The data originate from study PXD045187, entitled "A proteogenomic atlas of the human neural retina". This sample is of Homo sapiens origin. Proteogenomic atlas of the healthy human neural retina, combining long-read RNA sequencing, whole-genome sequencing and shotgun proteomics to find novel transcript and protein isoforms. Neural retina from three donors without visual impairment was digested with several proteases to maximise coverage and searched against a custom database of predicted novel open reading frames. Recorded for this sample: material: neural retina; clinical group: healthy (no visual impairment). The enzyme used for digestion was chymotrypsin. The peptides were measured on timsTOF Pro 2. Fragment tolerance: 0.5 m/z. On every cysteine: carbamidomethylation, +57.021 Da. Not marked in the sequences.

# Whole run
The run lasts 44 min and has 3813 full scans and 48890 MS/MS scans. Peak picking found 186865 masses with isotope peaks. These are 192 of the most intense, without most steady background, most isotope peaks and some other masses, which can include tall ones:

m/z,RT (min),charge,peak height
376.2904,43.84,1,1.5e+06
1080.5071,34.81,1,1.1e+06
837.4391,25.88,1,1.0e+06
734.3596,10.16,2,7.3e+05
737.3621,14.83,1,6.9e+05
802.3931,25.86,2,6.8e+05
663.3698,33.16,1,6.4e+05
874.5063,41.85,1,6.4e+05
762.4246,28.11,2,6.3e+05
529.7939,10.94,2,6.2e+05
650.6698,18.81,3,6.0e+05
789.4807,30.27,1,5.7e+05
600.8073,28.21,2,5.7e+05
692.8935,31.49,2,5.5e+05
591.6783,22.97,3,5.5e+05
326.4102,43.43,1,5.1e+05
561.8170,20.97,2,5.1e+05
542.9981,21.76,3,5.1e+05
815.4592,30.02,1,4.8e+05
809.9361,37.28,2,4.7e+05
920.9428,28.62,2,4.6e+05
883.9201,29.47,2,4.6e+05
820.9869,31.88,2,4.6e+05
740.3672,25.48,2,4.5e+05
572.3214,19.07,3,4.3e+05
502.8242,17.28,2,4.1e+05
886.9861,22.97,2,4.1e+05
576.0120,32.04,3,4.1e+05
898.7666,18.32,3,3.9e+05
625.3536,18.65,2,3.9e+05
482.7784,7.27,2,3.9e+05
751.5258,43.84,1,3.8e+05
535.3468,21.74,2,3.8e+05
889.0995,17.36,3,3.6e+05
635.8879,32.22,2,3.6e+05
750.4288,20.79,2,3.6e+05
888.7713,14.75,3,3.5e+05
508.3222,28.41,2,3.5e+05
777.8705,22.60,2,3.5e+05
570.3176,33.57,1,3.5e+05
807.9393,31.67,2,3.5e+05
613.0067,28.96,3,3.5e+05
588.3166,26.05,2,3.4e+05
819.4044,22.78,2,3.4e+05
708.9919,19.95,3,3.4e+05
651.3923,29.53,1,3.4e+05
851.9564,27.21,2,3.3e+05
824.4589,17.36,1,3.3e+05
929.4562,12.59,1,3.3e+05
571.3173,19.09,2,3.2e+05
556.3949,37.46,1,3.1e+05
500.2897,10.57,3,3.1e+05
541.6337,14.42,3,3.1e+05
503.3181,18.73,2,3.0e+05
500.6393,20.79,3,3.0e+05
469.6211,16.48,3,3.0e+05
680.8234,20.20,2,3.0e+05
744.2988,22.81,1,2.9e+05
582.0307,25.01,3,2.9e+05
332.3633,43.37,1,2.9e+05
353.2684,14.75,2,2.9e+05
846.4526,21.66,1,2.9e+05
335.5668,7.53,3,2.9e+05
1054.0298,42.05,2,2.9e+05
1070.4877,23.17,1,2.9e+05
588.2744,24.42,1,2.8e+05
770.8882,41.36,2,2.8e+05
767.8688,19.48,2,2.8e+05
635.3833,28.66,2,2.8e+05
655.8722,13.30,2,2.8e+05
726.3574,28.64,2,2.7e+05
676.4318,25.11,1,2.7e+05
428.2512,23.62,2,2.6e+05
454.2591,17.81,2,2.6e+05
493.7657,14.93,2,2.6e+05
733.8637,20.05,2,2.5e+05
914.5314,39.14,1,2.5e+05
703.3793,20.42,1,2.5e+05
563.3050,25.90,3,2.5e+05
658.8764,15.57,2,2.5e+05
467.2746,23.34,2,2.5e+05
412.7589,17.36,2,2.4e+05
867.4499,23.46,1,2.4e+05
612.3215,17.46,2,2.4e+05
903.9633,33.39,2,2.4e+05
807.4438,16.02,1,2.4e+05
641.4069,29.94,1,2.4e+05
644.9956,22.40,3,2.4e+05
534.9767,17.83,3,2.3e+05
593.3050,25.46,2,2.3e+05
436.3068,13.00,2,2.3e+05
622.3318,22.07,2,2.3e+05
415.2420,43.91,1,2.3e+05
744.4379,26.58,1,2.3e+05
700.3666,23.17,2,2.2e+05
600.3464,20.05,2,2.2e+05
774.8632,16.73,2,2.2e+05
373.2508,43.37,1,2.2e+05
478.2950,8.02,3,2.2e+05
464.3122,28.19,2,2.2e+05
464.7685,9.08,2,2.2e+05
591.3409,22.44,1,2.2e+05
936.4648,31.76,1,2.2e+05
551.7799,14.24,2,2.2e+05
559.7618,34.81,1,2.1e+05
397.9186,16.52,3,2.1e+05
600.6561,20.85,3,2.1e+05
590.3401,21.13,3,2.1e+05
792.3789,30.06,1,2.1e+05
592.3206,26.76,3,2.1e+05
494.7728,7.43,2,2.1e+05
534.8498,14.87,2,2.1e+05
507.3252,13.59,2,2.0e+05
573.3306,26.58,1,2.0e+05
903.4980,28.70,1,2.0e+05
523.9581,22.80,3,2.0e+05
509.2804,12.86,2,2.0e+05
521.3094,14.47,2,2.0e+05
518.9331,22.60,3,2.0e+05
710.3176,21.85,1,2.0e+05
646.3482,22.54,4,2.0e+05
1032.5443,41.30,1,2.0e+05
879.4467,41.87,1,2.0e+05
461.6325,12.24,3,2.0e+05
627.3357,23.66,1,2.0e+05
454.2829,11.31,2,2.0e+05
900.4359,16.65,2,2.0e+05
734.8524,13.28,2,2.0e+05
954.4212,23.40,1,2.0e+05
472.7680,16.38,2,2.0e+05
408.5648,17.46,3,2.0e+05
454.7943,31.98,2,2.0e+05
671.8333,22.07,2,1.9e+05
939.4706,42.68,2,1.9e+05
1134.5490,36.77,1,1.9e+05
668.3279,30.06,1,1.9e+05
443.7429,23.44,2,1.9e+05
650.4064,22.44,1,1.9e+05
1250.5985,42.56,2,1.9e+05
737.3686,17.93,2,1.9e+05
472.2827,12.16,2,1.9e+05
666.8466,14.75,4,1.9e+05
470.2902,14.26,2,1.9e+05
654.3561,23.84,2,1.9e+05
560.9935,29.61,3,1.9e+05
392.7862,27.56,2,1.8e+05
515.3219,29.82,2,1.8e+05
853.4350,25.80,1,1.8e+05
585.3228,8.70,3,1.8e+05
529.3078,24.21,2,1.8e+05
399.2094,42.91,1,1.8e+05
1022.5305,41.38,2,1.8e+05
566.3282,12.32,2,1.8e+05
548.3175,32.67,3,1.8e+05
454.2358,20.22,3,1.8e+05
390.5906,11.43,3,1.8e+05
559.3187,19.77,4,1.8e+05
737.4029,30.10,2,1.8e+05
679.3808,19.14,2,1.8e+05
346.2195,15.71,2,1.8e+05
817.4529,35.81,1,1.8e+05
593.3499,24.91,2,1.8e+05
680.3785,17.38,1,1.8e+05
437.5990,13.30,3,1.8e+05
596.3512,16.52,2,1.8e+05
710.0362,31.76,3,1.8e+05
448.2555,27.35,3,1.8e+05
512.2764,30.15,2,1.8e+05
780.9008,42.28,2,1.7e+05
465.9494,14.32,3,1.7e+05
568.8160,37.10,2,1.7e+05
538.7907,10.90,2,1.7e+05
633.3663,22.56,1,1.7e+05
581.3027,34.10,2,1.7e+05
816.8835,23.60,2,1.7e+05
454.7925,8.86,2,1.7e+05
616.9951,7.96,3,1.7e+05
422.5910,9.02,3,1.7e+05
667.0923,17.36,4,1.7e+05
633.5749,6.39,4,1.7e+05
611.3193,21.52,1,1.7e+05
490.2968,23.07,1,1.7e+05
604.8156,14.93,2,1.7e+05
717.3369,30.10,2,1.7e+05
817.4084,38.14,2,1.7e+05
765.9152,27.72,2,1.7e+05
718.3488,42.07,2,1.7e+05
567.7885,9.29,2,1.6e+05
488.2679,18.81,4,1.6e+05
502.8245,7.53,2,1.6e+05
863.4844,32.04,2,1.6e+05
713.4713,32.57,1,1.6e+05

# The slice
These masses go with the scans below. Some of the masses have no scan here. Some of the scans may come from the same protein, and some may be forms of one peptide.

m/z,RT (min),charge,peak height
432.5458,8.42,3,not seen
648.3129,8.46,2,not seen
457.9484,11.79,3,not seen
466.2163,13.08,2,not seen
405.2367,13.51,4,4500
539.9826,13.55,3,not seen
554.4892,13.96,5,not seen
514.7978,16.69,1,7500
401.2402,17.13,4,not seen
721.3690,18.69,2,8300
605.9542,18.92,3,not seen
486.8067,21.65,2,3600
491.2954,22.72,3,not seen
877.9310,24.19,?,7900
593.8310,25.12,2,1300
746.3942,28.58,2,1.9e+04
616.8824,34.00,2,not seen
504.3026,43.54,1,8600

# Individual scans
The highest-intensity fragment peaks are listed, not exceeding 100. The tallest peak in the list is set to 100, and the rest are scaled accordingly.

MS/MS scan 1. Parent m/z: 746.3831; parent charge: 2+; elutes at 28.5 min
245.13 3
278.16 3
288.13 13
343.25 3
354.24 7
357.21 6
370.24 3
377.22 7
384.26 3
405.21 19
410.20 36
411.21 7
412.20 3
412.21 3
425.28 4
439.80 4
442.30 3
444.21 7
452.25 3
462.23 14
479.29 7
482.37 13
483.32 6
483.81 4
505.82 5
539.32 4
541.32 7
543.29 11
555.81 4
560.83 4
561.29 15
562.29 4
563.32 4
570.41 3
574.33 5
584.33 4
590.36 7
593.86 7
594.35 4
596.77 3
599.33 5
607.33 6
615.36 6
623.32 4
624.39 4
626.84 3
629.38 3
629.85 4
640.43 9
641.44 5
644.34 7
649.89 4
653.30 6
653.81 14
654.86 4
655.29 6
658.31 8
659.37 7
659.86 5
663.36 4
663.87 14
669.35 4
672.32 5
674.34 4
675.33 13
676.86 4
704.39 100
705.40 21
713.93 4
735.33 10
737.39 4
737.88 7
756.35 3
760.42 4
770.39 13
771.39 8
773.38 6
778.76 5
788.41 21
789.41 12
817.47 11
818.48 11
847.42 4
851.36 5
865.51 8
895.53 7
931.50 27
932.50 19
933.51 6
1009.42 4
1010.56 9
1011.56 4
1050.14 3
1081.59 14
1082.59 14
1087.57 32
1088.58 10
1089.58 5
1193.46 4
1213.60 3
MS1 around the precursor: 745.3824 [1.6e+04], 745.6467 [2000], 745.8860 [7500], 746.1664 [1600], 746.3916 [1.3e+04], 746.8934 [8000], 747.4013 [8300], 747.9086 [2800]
Candidate: SSMVGVNLPQKAGGF [firm, 99%]
Protein: Phosphoglycerate kinase 1 (PGK1, P00558)
Fragment ions:
y5: 479.29
y6: 607.33
y7: 704.39
y8: 817.47
y9: 931.50
y11: 1087.57
b4: 405.21
b5: 462.23
b6: 561.29
b7: 675.33
b8: 788.41
b14^2: 663.87
b3-H2O: 288.13
b5-H2O: 444.21
b6-H2O: 543.29
b7-NH3: 658.31
b8-H2O: 770.39
a3: 278.16
a4: 377.22
a8: 760.42
b6 M+1: 562.29
y7 M+1: 705.40
b8 M+1: 789.41
y9 M+1: 932.50
y11 M+1: 1088.58

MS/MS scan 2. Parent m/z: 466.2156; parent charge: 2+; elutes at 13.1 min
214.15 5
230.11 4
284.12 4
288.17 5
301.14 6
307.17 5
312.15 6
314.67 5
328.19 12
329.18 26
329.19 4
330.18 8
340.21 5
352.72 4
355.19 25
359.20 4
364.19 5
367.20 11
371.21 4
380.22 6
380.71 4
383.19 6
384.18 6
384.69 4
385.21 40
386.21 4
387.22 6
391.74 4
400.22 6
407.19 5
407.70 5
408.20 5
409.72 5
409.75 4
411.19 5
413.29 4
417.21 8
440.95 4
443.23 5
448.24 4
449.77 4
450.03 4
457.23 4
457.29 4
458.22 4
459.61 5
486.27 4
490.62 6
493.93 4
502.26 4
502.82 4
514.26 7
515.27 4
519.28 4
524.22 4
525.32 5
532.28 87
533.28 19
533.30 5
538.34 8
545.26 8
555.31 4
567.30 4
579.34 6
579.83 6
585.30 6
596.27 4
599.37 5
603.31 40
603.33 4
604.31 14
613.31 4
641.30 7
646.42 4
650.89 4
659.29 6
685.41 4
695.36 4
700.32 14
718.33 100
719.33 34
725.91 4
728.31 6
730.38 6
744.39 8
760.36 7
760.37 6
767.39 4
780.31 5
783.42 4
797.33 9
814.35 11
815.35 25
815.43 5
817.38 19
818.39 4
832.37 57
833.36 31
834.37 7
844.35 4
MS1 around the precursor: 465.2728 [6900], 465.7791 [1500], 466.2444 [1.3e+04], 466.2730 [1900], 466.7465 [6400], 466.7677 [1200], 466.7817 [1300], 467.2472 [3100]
Candidate: VNDAFGTAH [firm, 99%]
Protein: Phosphoglycerate kinase 1 (PGK1, P00558) (or a close relative)
Fragment ions:
y3: 328.19
y4: 385.21
y5: 532.28
y6: 603.31
y7: 718.33
y8: 832.37
b2: 214.15
b3: 329.18
b4: 400.22
b6: 604.31
y4-H2O: 367.20
y5-H2O: 514.26
y6-H2O: 585.30
y7-H2O: 700.32
y8-H2O: 814.35
y8-NH3: 815.35
b3-NH3: 312.15
b4-NH3: 383.19
a3: 301.14
y4 M+1: 386.21
y5 M+1: 533.28
y7 M+1: 719.33
y8 M+1: 833.36

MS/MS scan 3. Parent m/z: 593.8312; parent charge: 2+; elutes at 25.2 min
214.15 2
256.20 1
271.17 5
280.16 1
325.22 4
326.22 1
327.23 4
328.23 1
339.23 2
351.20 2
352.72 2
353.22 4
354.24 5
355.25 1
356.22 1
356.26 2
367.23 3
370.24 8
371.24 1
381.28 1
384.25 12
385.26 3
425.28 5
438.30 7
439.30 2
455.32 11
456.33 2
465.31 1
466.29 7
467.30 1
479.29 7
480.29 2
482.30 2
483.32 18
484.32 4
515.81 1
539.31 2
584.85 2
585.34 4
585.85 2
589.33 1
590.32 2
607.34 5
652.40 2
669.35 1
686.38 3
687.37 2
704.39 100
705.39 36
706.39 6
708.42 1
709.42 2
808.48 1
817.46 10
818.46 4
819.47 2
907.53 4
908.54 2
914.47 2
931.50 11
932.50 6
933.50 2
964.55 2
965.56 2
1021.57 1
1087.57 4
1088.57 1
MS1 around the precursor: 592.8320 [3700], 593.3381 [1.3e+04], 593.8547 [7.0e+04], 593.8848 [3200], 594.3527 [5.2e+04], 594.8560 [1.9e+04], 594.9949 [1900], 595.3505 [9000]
Against scan 1, this peptide measures about 305.10 Da lighter. The peaks in common include scan 1's y5, y6, y7, y8, y9 and y11. Moved by the same mass: scan 1's b7 to 370.24 (b4 here), b8 to 483.32 (b5 here).
Candidate: VGVNLPQKAGGF [firm, 99%]
Protein: Phosphoglycerate kinase 1 (PGK1, P00558)
Fragment ions:
y5: 479.29
y6: 607.34
y7: 704.39
y7^2: 352.72
y8: 817.46
y9: 931.50
y11: 1087.57
b4: 370.24
b5: 483.32
b9: 907.53
y7-H2O: 686.38
b4-NH3: 353.22
b5-NH3: 466.29
a5: 455.32
b4 M+1: 371.24
b5-NH3 M+1: 467.30
y5 M+1: 480.29
b5 M+1: 484.32
y7 M+1: 705.39
b9 M+1: 908.54
y9 M+1: 932.50
y11 M+1: 1088.57

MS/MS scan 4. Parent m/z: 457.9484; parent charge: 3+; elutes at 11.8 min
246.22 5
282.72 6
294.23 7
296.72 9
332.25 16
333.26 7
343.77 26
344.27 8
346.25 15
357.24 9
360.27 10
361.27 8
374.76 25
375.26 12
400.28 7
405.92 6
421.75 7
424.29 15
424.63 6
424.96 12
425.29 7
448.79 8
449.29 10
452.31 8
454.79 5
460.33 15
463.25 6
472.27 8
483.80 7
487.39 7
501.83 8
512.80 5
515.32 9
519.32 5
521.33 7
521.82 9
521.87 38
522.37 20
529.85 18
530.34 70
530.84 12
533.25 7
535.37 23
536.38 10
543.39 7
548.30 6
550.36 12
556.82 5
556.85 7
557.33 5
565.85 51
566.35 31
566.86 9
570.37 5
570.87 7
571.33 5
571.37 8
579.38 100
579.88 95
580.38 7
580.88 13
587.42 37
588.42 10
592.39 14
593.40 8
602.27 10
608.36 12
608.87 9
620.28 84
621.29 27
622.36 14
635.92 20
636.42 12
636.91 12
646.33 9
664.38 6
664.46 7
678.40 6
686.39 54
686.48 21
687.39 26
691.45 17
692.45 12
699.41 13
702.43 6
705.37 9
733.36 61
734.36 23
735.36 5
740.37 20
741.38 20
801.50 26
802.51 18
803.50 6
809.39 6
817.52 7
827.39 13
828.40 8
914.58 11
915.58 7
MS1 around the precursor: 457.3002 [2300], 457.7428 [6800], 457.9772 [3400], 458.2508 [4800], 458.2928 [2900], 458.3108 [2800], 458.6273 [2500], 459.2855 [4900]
Candidate: TLDKLDVKGKRV [firm, 99%]
Protein: Phosphoglycerate kinase 1 (PGK1, P00558)
Fragment ions:
y5: 587.42
y7: 801.50
y8: 914.58
y9^2: 521.87
y10^2: 579.38
y11^2: 635.92
b5: 571.37
y6^2 or b6^2: 343.77
b6 or y6: 686.39
y5 M+1: 588.42
y8 M+1: 915.58

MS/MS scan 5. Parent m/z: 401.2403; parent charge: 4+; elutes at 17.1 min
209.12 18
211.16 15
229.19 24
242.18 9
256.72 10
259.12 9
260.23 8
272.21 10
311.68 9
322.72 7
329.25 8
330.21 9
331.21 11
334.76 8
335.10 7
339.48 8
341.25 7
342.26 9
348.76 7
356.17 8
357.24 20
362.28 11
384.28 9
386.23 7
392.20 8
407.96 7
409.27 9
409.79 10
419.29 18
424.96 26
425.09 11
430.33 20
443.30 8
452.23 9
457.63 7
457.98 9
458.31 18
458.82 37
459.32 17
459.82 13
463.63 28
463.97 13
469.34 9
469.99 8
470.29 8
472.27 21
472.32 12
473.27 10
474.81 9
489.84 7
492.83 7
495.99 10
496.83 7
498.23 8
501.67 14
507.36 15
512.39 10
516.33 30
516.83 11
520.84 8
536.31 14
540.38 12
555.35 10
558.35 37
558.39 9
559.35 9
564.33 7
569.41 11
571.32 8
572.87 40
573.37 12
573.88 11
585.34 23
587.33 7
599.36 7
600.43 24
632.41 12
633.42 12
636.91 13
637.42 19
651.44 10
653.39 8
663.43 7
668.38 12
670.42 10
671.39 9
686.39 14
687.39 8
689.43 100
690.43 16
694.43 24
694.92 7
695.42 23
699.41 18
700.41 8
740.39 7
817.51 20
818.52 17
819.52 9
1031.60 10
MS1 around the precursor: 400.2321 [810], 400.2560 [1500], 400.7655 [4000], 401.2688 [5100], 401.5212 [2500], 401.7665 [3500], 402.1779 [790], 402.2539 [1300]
Relative to scan 4, the neutral mass is about 230.11 Da heavier. Shared peaks include scan 4's b5. Shifted by that mass, divided by the ion's charge: that scan's y5 to 817.51 (y7 here), y7 to 1031.60 (y9 here), y9^2 to 636.91 (y11^2 here), y10^2 to 694.43 (y12^2 here).
Candidate: TLDKLDVKGKRVVM [firm, 99%]
Protein: Phosphoglycerate kinase 1 (PGK1, P00558)
Fragment ions:
y5: 632.41
y6: 689.43
y7: 817.51
y7^2: 409.27
y8^2: 458.82
y9: 1031.60
y9^2: 516.33
y10^2: 572.87
y11^2: 636.91
y12^2: 694.43
b4: 458.31
b5: 571.32
b6: 686.39
b3 or y3-H2O: 330.21
b6-H2O or b12-H2O^2: 668.38
b6 M+1: 687.39
y6 M+1: 690.43

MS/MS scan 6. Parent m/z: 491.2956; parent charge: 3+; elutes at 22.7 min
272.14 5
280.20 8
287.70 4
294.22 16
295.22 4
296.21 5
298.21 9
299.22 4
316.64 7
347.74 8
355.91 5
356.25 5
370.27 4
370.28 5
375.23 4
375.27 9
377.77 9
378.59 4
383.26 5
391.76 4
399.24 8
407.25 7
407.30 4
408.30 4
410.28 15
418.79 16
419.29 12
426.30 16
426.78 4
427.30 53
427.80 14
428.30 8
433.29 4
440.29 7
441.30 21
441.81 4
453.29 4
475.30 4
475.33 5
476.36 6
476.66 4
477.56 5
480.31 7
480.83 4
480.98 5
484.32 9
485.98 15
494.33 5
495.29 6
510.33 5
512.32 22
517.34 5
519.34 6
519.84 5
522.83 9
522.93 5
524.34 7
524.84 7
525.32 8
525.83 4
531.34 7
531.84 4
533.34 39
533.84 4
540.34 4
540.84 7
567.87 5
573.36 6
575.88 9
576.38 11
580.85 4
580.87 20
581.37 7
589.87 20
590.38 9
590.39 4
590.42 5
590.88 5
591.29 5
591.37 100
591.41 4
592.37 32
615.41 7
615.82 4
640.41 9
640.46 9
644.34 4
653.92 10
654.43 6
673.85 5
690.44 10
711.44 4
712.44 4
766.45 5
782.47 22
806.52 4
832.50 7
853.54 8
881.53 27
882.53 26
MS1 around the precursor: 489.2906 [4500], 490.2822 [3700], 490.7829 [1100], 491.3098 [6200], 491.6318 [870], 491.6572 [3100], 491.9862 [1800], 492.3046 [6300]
Candidate: NQRIKAAVPSIKF [firm, 99%]
Protein: Phosphoglycerate kinase 1 (PGK1, P00558)
Fragment ions:
y2: 294.22
y3: 407.25
y5: 591.37
y6: 690.44
y8: 832.50
b3: 399.24
b4: 512.32
b5: 640.46
b6: 711.44
b7: 782.47
b8: 881.53
b8^2: 441.30
b10^2: 533.34
b11^2: 589.87
b12^2: 653.92
y5-H2O: 573.36
b11-H2O^2: 580.87
a4: 484.32

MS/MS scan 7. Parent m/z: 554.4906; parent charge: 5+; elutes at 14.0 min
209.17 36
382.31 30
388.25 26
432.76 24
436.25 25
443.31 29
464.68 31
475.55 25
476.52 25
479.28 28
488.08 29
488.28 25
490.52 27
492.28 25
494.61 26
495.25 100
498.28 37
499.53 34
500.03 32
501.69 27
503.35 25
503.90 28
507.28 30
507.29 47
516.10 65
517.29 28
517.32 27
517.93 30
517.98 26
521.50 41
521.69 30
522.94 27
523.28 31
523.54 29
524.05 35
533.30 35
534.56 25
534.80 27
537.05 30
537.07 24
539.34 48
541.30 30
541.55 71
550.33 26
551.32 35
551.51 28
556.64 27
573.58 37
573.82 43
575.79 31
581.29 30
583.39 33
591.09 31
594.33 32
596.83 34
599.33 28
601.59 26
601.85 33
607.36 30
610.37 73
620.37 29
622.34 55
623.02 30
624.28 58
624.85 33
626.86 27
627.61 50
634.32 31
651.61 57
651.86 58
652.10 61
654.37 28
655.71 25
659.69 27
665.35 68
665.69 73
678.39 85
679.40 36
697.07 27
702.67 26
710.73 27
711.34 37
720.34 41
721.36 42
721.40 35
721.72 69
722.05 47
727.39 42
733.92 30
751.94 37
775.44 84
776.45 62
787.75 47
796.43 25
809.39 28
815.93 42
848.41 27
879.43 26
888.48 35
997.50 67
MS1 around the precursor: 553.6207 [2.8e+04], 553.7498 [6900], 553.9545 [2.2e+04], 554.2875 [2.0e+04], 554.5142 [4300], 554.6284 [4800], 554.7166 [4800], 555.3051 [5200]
Candidate: HVEEEGKGKDASGNKVKAEPAKIEAF [firm, 99%]
Protein: Phosphoglycerate kinase 1 (PGK1, P00558)
Fragment ions:
y4: 479.28
y5: 607.36
y6: 678.39
y7: 775.44
y7^2: 388.25
y9^2: 488.28
b4: 495.25
b5: 624.28
b7: 809.39
b19^2: 997.50
b8-H2O: 848.41
a2: 209.17
y6 M+1: 679.40

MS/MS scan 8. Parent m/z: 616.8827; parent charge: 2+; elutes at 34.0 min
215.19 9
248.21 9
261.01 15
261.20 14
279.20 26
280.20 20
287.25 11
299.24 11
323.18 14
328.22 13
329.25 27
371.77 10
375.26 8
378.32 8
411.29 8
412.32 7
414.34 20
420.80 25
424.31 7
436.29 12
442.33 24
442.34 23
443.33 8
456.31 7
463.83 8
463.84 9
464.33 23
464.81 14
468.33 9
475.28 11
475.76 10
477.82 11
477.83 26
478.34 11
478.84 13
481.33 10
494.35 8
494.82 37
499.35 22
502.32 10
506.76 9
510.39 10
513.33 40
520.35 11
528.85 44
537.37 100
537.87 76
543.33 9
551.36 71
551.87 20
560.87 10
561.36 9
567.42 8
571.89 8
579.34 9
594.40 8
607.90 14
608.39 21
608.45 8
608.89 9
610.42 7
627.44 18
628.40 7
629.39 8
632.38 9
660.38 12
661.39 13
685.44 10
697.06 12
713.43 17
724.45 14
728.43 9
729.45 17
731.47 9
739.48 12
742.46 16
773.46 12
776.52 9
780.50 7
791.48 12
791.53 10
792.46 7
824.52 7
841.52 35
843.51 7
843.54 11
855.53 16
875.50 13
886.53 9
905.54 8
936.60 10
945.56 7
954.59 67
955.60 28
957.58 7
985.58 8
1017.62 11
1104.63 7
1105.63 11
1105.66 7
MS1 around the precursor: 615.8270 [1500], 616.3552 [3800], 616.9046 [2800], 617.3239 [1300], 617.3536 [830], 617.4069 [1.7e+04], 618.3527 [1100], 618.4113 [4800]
Candidate: KSLLGKDVLFL [firm, 99%]
Protein: Phosphoglycerate kinase 1 (PGK1, P00558) (or a close relative)
Fragment ions:
y2: 279.20
y7: 791.48
y9: 1017.62
y10: 1104.63
b3: 329.25
b4: 442.33
b5: 499.35
b6: 627.44
b7: 742.46
b8: 841.52
b9: 954.59
b10^2: 551.36
y2-H2O: 261.20
y3-NH3: 375.26
y7-H2O: 773.46
y8-H2O: 886.53
b4-H2O: 424.31
b5-H2O: 481.33
b6-NH3: 610.42
b7-H2O: 724.45
b8-NH3: 824.52
b9-H2O: 936.60
a4: 414.34
parent-H2O^2: 607.90
b6 M+1: 628.40
b9 M+1: 955.60

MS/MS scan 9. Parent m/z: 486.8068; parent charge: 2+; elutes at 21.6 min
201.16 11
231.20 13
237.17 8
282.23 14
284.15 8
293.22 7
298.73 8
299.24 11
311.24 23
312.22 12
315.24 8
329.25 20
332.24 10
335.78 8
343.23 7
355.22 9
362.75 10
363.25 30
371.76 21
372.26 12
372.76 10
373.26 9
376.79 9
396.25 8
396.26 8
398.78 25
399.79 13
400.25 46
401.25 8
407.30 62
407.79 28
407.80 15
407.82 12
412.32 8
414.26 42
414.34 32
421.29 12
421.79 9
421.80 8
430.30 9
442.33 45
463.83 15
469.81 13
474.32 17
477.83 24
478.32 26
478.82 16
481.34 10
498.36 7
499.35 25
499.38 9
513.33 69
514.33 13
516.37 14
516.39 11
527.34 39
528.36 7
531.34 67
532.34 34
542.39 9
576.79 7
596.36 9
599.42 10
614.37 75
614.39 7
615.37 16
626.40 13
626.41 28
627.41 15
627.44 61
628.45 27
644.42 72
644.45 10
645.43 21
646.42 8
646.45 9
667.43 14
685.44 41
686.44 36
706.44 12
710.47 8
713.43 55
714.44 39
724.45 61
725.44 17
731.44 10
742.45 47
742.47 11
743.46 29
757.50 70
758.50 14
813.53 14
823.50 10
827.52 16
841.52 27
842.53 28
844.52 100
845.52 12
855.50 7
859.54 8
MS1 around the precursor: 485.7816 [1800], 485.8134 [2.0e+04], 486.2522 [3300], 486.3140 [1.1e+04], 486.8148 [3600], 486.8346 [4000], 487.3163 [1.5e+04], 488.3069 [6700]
Against scan 8, this peptide measures about 260.15 Da lighter. Recurring here: that scan's b3, b4, b5, b6, b7 and b8. Moved by the same mass: scan 8's y7 to 531.34 (y5 here), y9 to 757.50 (y7 here), y10 to 844.52 (y8 here).
Candidate: KSLLGKDVL [firm, 99%]
Protein: Phosphoglycerate kinase 1 (PGK1, P00558) (or a close relative)
Fragment ions:
y2: 231.20
y4: 474.32
y5: 531.34
y6: 644.42
y7: 757.50
y8: 844.52
b3: 329.25
b4: 442.33
b5: 499.35
b6: 627.44
b7: 742.45
b8: 841.52
y6-H2O: 626.41
y8-NH3: 827.52
b3-H2O: 311.24
b5-H2O: 481.34
b7-H2O: 724.45
b8-H2O: 823.50
parent-H2O^2: 477.83
b6 M+1: 628.45
y7 M+1: 758.50
y8 M+1: 845.52

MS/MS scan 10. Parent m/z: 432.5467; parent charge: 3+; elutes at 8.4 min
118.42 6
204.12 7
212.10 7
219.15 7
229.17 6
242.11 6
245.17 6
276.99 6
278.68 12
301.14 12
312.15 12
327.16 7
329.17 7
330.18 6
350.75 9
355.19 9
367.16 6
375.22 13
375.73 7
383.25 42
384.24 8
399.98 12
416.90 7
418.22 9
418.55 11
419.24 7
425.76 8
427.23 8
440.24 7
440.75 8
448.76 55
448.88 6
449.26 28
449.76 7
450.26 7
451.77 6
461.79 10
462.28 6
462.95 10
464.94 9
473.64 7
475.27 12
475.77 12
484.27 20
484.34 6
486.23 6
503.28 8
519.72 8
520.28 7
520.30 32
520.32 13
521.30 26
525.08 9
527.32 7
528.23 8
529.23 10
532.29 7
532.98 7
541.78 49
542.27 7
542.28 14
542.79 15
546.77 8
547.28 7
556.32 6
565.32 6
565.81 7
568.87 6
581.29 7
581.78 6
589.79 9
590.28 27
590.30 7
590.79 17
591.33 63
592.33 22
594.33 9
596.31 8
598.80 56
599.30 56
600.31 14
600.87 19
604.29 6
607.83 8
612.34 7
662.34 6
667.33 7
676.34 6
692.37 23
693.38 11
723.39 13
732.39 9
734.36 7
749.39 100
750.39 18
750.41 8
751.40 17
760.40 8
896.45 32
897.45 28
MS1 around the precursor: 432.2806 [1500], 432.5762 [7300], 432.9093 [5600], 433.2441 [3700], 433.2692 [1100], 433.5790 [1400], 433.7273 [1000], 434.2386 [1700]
Compared with scan 2, this peptide measures about 364.20 Da heavier. The peaks in common include scan 2's b3 and b6. Moved by the same mass: scan 2's y3 to 692.37 (y6 here), y4 to 749.39 (y7 here), y5 to 896.45 (y8 here).
Candidate: VNDAFGTAHRAH [firm, 99%]
Protein: Phosphoglycerate kinase 1 (PGK1, P00558) (or a close relative)
Fragment ions:
y3: 383.25
y4: 520.30
y5: 591.33
y6: 692.37
y7: 749.39
y7^2: 375.22
y8: 896.45
y8^2: 448.76
y9^2: 484.27
y10^2: 541.78
y11^2: 598.80
b3: 329.17
b5: 547.28
b6: 604.29
y4-NH3: 503.28
y7-NH3: 732.39
b3-NH3: 312.15
b5-H2O: 529.23
a3: 301.14
y3 M+1: 384.24
y5 M+1: 592.33
y6 M+1: 693.38
y7 M+1: 750.39

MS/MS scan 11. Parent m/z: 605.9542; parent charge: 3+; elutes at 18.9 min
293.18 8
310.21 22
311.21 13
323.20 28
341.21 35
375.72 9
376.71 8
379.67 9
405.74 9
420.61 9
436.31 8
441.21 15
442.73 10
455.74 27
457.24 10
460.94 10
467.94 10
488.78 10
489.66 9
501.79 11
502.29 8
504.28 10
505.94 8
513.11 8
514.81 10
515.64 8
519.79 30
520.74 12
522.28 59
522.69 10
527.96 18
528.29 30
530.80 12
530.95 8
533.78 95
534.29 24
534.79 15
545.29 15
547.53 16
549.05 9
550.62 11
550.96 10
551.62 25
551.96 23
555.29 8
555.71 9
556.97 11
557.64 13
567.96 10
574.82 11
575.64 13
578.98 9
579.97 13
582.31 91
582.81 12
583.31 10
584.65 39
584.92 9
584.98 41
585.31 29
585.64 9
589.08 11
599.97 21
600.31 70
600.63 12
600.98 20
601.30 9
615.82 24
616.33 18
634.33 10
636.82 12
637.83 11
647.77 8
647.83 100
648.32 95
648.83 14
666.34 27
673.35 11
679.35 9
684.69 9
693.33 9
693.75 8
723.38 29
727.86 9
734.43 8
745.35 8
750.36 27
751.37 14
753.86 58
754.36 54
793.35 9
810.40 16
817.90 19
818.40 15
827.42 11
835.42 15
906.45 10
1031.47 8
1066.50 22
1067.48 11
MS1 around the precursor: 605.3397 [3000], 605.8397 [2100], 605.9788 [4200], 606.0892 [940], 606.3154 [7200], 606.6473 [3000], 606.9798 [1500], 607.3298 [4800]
Candidate: M(ox)SHLGRPDGVPMPDKY [firm, 98%]
Protein: Phosphoglycerate kinase 1 (PGK1, P00558) (or a close relative)
Fragment ions:
y2: 310.21
y4: 522.28
y6: 750.36
y8: 906.45
y12^2: 666.34
y14^3: 528.29
b8^2: 455.74
b10: 1066.50
b10^2: 533.78
b11^2: 582.31
b12^2: 647.83
b14^2: 753.86
b15^2: 817.90
parent-H2O^3: 600.31
y6 M+1: 751.37
b10 M+1: 1067.48

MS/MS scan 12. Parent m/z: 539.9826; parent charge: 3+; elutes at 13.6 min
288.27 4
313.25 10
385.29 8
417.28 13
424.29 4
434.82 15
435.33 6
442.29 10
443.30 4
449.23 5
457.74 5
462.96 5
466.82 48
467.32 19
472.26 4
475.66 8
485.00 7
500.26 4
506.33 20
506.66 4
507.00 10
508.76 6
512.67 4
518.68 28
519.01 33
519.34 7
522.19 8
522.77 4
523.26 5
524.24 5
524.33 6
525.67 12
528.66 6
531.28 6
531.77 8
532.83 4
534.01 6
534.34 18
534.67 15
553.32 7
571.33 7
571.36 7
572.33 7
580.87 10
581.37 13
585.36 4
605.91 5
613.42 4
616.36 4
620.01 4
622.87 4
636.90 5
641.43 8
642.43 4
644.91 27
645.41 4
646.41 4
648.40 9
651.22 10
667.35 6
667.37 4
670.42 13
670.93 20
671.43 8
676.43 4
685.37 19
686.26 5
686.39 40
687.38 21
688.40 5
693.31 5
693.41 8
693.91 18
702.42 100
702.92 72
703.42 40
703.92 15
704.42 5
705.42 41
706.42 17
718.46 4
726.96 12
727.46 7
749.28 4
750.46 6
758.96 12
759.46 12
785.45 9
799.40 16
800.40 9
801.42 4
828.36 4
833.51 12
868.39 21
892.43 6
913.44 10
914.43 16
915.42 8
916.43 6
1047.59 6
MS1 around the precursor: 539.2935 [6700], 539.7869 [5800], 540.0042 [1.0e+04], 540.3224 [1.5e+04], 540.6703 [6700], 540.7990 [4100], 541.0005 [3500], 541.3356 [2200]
Against scan 5, this peptide measures about 15.99 Da heavier. Recurring here: scan 5's b5 and b6. Shifted by that mass, divided by the ion's charge: that scan's y5 to 648.40, y6 to 705.42, y7 to 833.51, y7^2 to 417.28, y8^2 to 466.82.
Candidate: TLDKLDVKGKRVVM(ox) [firm, 99%]
Protein: Phosphoglycerate kinase 1 (PGK1, P00558)
Fragment ions:
y5: 648.40
y6: 705.42
y7: 833.51
y7^2: 417.28
y8^2: 466.82
y9: 1047.59
y9^2: 524.33
y10^2: 580.87
y11^2: 644.91
y12^2: 702.42
y13^2: 758.96
b5: 571.33
b6: 686.39
b7: 785.45
b8: 913.44
b13^2: 726.96
parent-H2O^3: 534.34
b6 M+1: 687.38
y6 M+1: 706.42

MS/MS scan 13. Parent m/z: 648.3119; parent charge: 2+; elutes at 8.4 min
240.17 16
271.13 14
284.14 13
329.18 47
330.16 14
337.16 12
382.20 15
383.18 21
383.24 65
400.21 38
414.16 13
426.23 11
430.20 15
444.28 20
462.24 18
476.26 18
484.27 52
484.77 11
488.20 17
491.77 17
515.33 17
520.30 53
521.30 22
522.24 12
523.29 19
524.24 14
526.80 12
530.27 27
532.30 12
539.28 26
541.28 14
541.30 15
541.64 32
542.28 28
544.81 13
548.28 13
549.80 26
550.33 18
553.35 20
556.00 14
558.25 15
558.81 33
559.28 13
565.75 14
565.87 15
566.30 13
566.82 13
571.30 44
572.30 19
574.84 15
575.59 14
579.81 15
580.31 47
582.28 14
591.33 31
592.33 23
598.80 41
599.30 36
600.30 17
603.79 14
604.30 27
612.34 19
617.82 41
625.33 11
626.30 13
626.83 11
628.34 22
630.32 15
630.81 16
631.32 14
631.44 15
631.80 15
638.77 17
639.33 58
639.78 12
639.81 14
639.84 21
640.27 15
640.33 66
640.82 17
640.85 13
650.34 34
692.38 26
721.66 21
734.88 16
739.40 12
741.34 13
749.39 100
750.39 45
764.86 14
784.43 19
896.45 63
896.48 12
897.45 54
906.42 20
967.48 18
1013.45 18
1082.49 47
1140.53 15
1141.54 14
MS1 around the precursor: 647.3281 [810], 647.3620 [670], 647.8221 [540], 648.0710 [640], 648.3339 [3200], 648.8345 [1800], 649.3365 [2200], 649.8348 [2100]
Same neutral mass as scan 10, at another charge and at about the same time. Recurring here: scan 10's y4, y5, y6, y7, y8, y9^2, y10^2 and y11^2.
Candidate: VNDAFGTAHRAH [firm, 99%]
Protein: Phosphoglycerate kinase 1 (PGK1, P00558) (or a close relative)
Fragment ions:
y3: 383.24
y4: 520.30
y5: 591.33
y6: 692.38
y7: 749.39
y8: 896.45
y9: 967.48
y9^2: 484.27
y10: 1082.49
y10^2: 541.64
y11^2: 598.80
b3: 329.18
b4: 400.21
b6: 604.30
b11: 1140.53
b4-H2O: 382.20
b5-NH3: 530.27
parent-H2O^2: 639.33
y4 M+1: 521.30
y7 M+1: 750.39

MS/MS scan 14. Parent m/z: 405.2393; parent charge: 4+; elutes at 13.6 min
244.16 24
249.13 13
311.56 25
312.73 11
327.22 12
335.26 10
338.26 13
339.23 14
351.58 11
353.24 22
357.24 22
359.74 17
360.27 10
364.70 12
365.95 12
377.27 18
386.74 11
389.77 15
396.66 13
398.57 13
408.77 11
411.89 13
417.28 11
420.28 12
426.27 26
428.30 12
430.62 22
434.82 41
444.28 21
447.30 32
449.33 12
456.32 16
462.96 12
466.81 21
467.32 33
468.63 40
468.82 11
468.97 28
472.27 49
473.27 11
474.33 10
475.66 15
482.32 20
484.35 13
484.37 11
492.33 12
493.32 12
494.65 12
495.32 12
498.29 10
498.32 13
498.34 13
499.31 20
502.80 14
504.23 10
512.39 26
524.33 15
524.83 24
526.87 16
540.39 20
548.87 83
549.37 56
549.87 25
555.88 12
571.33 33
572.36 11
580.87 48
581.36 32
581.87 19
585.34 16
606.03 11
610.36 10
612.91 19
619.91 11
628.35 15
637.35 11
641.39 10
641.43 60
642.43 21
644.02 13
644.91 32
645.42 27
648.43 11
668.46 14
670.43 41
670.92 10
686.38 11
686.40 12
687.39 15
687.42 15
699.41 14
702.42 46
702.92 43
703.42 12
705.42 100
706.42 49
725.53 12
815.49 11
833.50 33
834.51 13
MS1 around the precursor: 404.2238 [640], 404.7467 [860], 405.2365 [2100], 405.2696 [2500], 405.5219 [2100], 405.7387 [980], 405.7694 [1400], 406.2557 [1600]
The same neutral mass as scan 12, in a different charge state and at about the same time. Recurring here: that scan's y6, y7, y7^2, y8^2, y9^2, y10^2, y11^2 and y12^2.
Candidate: TLDKLDVKGKRVVM(ox) [firm, 99%]
Protein: Phosphoglycerate kinase 1 (PGK1, P00558)
Fragment ions:
y5: 648.43
y6: 705.42
y7: 833.50
y7^2: 417.28
y8^2: 466.81
y9^2: 524.33
y10^2: 580.87
y11^2: 644.91
y12^2: 702.42
y12^3: 468.63
b5: 571.33
b6: 686.40
b5 M+1: 572.36
y6 M+1: 706.42
y7 M+1: 834.51

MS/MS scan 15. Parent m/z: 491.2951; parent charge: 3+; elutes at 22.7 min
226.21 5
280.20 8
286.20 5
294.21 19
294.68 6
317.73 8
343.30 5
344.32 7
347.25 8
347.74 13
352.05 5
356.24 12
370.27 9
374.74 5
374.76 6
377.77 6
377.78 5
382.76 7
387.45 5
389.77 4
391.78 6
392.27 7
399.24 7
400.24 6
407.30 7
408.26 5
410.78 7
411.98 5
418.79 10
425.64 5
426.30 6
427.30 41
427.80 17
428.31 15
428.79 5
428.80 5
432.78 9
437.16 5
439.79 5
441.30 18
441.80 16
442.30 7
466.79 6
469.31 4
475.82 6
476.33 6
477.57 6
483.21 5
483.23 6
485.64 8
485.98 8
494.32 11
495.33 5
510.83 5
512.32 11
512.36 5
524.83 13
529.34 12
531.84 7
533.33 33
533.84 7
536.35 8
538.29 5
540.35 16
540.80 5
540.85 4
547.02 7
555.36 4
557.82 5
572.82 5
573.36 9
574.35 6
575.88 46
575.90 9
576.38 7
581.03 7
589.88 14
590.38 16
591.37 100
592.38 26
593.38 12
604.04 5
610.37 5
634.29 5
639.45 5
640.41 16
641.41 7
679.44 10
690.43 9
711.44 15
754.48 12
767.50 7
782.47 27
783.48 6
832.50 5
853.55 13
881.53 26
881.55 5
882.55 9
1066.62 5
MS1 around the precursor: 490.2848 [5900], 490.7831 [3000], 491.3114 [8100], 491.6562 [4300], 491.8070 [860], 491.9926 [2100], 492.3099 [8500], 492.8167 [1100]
Same precursor as scan 6 and at about the same time. The peaks in common include scan 6's b8^2, b10^2, b11^2, y2, y3, y5, y6 and y8.
Candidate: NQRIKAAVPSIKF [firm, 99%]
Protein: Phosphoglycerate kinase 1 (PGK1, P00558)
Fragment ions:
y2: 294.21
y3: 407.30
y4: 494.32
y5: 591.37
y6: 690.43
y8: 832.50
y12^2: 679.44
b3: 399.24
b4: 512.32
b5: 640.41
b6: 711.44
b6^2: 356.24
b7: 782.47
b7^2: 391.78
b8: 881.53
b8^2: 441.30
b10^2: 533.33
b11^2: 589.88
y4-H2O: 476.33
y5-H2O: 573.36
b6-H2O^2: 347.25
parent-H2O^3: 485.64
y5 M+1: 592.38
b5 M+1: 641.41
b7 M+1: 783.48

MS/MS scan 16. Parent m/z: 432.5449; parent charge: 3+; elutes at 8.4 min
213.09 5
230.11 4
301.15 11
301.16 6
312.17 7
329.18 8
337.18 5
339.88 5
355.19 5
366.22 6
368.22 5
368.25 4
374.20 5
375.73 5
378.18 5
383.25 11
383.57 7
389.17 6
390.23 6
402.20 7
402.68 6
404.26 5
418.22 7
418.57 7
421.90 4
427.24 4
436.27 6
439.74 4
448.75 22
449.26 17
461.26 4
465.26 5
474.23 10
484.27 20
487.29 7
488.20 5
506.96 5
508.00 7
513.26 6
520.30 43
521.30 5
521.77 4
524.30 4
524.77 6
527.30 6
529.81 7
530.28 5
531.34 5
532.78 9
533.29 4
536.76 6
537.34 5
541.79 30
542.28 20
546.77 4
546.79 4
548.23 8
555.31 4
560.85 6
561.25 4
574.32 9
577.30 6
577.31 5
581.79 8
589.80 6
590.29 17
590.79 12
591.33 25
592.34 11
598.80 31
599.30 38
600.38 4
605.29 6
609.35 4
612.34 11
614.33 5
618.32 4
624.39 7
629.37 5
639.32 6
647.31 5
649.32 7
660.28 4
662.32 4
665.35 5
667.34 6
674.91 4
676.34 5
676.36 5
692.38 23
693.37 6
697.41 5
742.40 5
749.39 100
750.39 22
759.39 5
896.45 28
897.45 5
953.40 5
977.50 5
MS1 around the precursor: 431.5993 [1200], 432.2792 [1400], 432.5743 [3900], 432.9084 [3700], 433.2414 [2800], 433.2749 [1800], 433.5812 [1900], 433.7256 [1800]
Same neutral mass as scan 13, at another charge and at about the same time. Recurring here: that scan's y4, y5, y6, y7, y8, y9^2, y10^2 and y11^2.
Candidate: VNDAFGTAHRAH [firm, 99%]
Protein: Phosphoglycerate kinase 1 (PGK1, P00558) (or a close relative)
Fragment ions:
y3: 383.25
y4: 520.30
y5: 591.33
y6: 692.38
y7: 749.39
y8: 896.45
y9^2: 484.27
y10^2: 541.79
y11^2: 598.80
b3: 329.18
y5-NH3: 574.32
y10-H2O^2: 532.78
a3: 301.15
y4 M+1: 521.30
y5 M+1: 592.34
y6 M+1: 693.37
y7 M+1: 750.39
y8 M+1: 897.45

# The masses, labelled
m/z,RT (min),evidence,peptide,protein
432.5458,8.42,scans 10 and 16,VNDAFGTAHRAH,PGK1 (or a close relative)
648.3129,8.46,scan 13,VNDAFGTAHRAH,PGK1 (or a close relative)
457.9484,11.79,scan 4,TLDKLDVKGKRV,PGK1
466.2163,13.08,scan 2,VNDAFGTAH,PGK1 (or a close relative)
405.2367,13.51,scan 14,TLDKLDVKGKRVVM(ox),PGK1
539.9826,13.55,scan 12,TLDKLDVKGKRVVM(ox),PGK1
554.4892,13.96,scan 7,HVEEEGKGKDASGNKVKAEPAKIEAF,PGK1
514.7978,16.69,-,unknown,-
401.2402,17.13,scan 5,TLDKLDVKGKRVVM,PGK1
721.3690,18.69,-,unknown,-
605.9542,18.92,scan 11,M(ox)SHLGRPDGVPMPDKY,PGK1 (or a close relative)
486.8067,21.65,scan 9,KSLLGKDVL,PGK1 (or a close relative)
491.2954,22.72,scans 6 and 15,NQRIKAAVPSIKF,PGK1
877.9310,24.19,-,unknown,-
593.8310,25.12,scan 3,VGVNLPQKAGGF,PGK1
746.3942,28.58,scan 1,SSMVGVNLPQKAGGF,PGK1
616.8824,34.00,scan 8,KSLLGKDVLFL,PGK1 (or a close relative)
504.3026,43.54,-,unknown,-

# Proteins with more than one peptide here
- Scans 1, 2, 3, 4, 5, 6, 7, 8, 9, 10, 11, 12, 13, 14, 15 and 16: 11 peptides of Phosphoglycerate kinase 1 (PGK1, P00558). These scans cover residues 8-21, 37-49, 61-76, 86-96, 125-150 and 162-188 of its 417 residues. 5 of the peptides could also come from a close relative.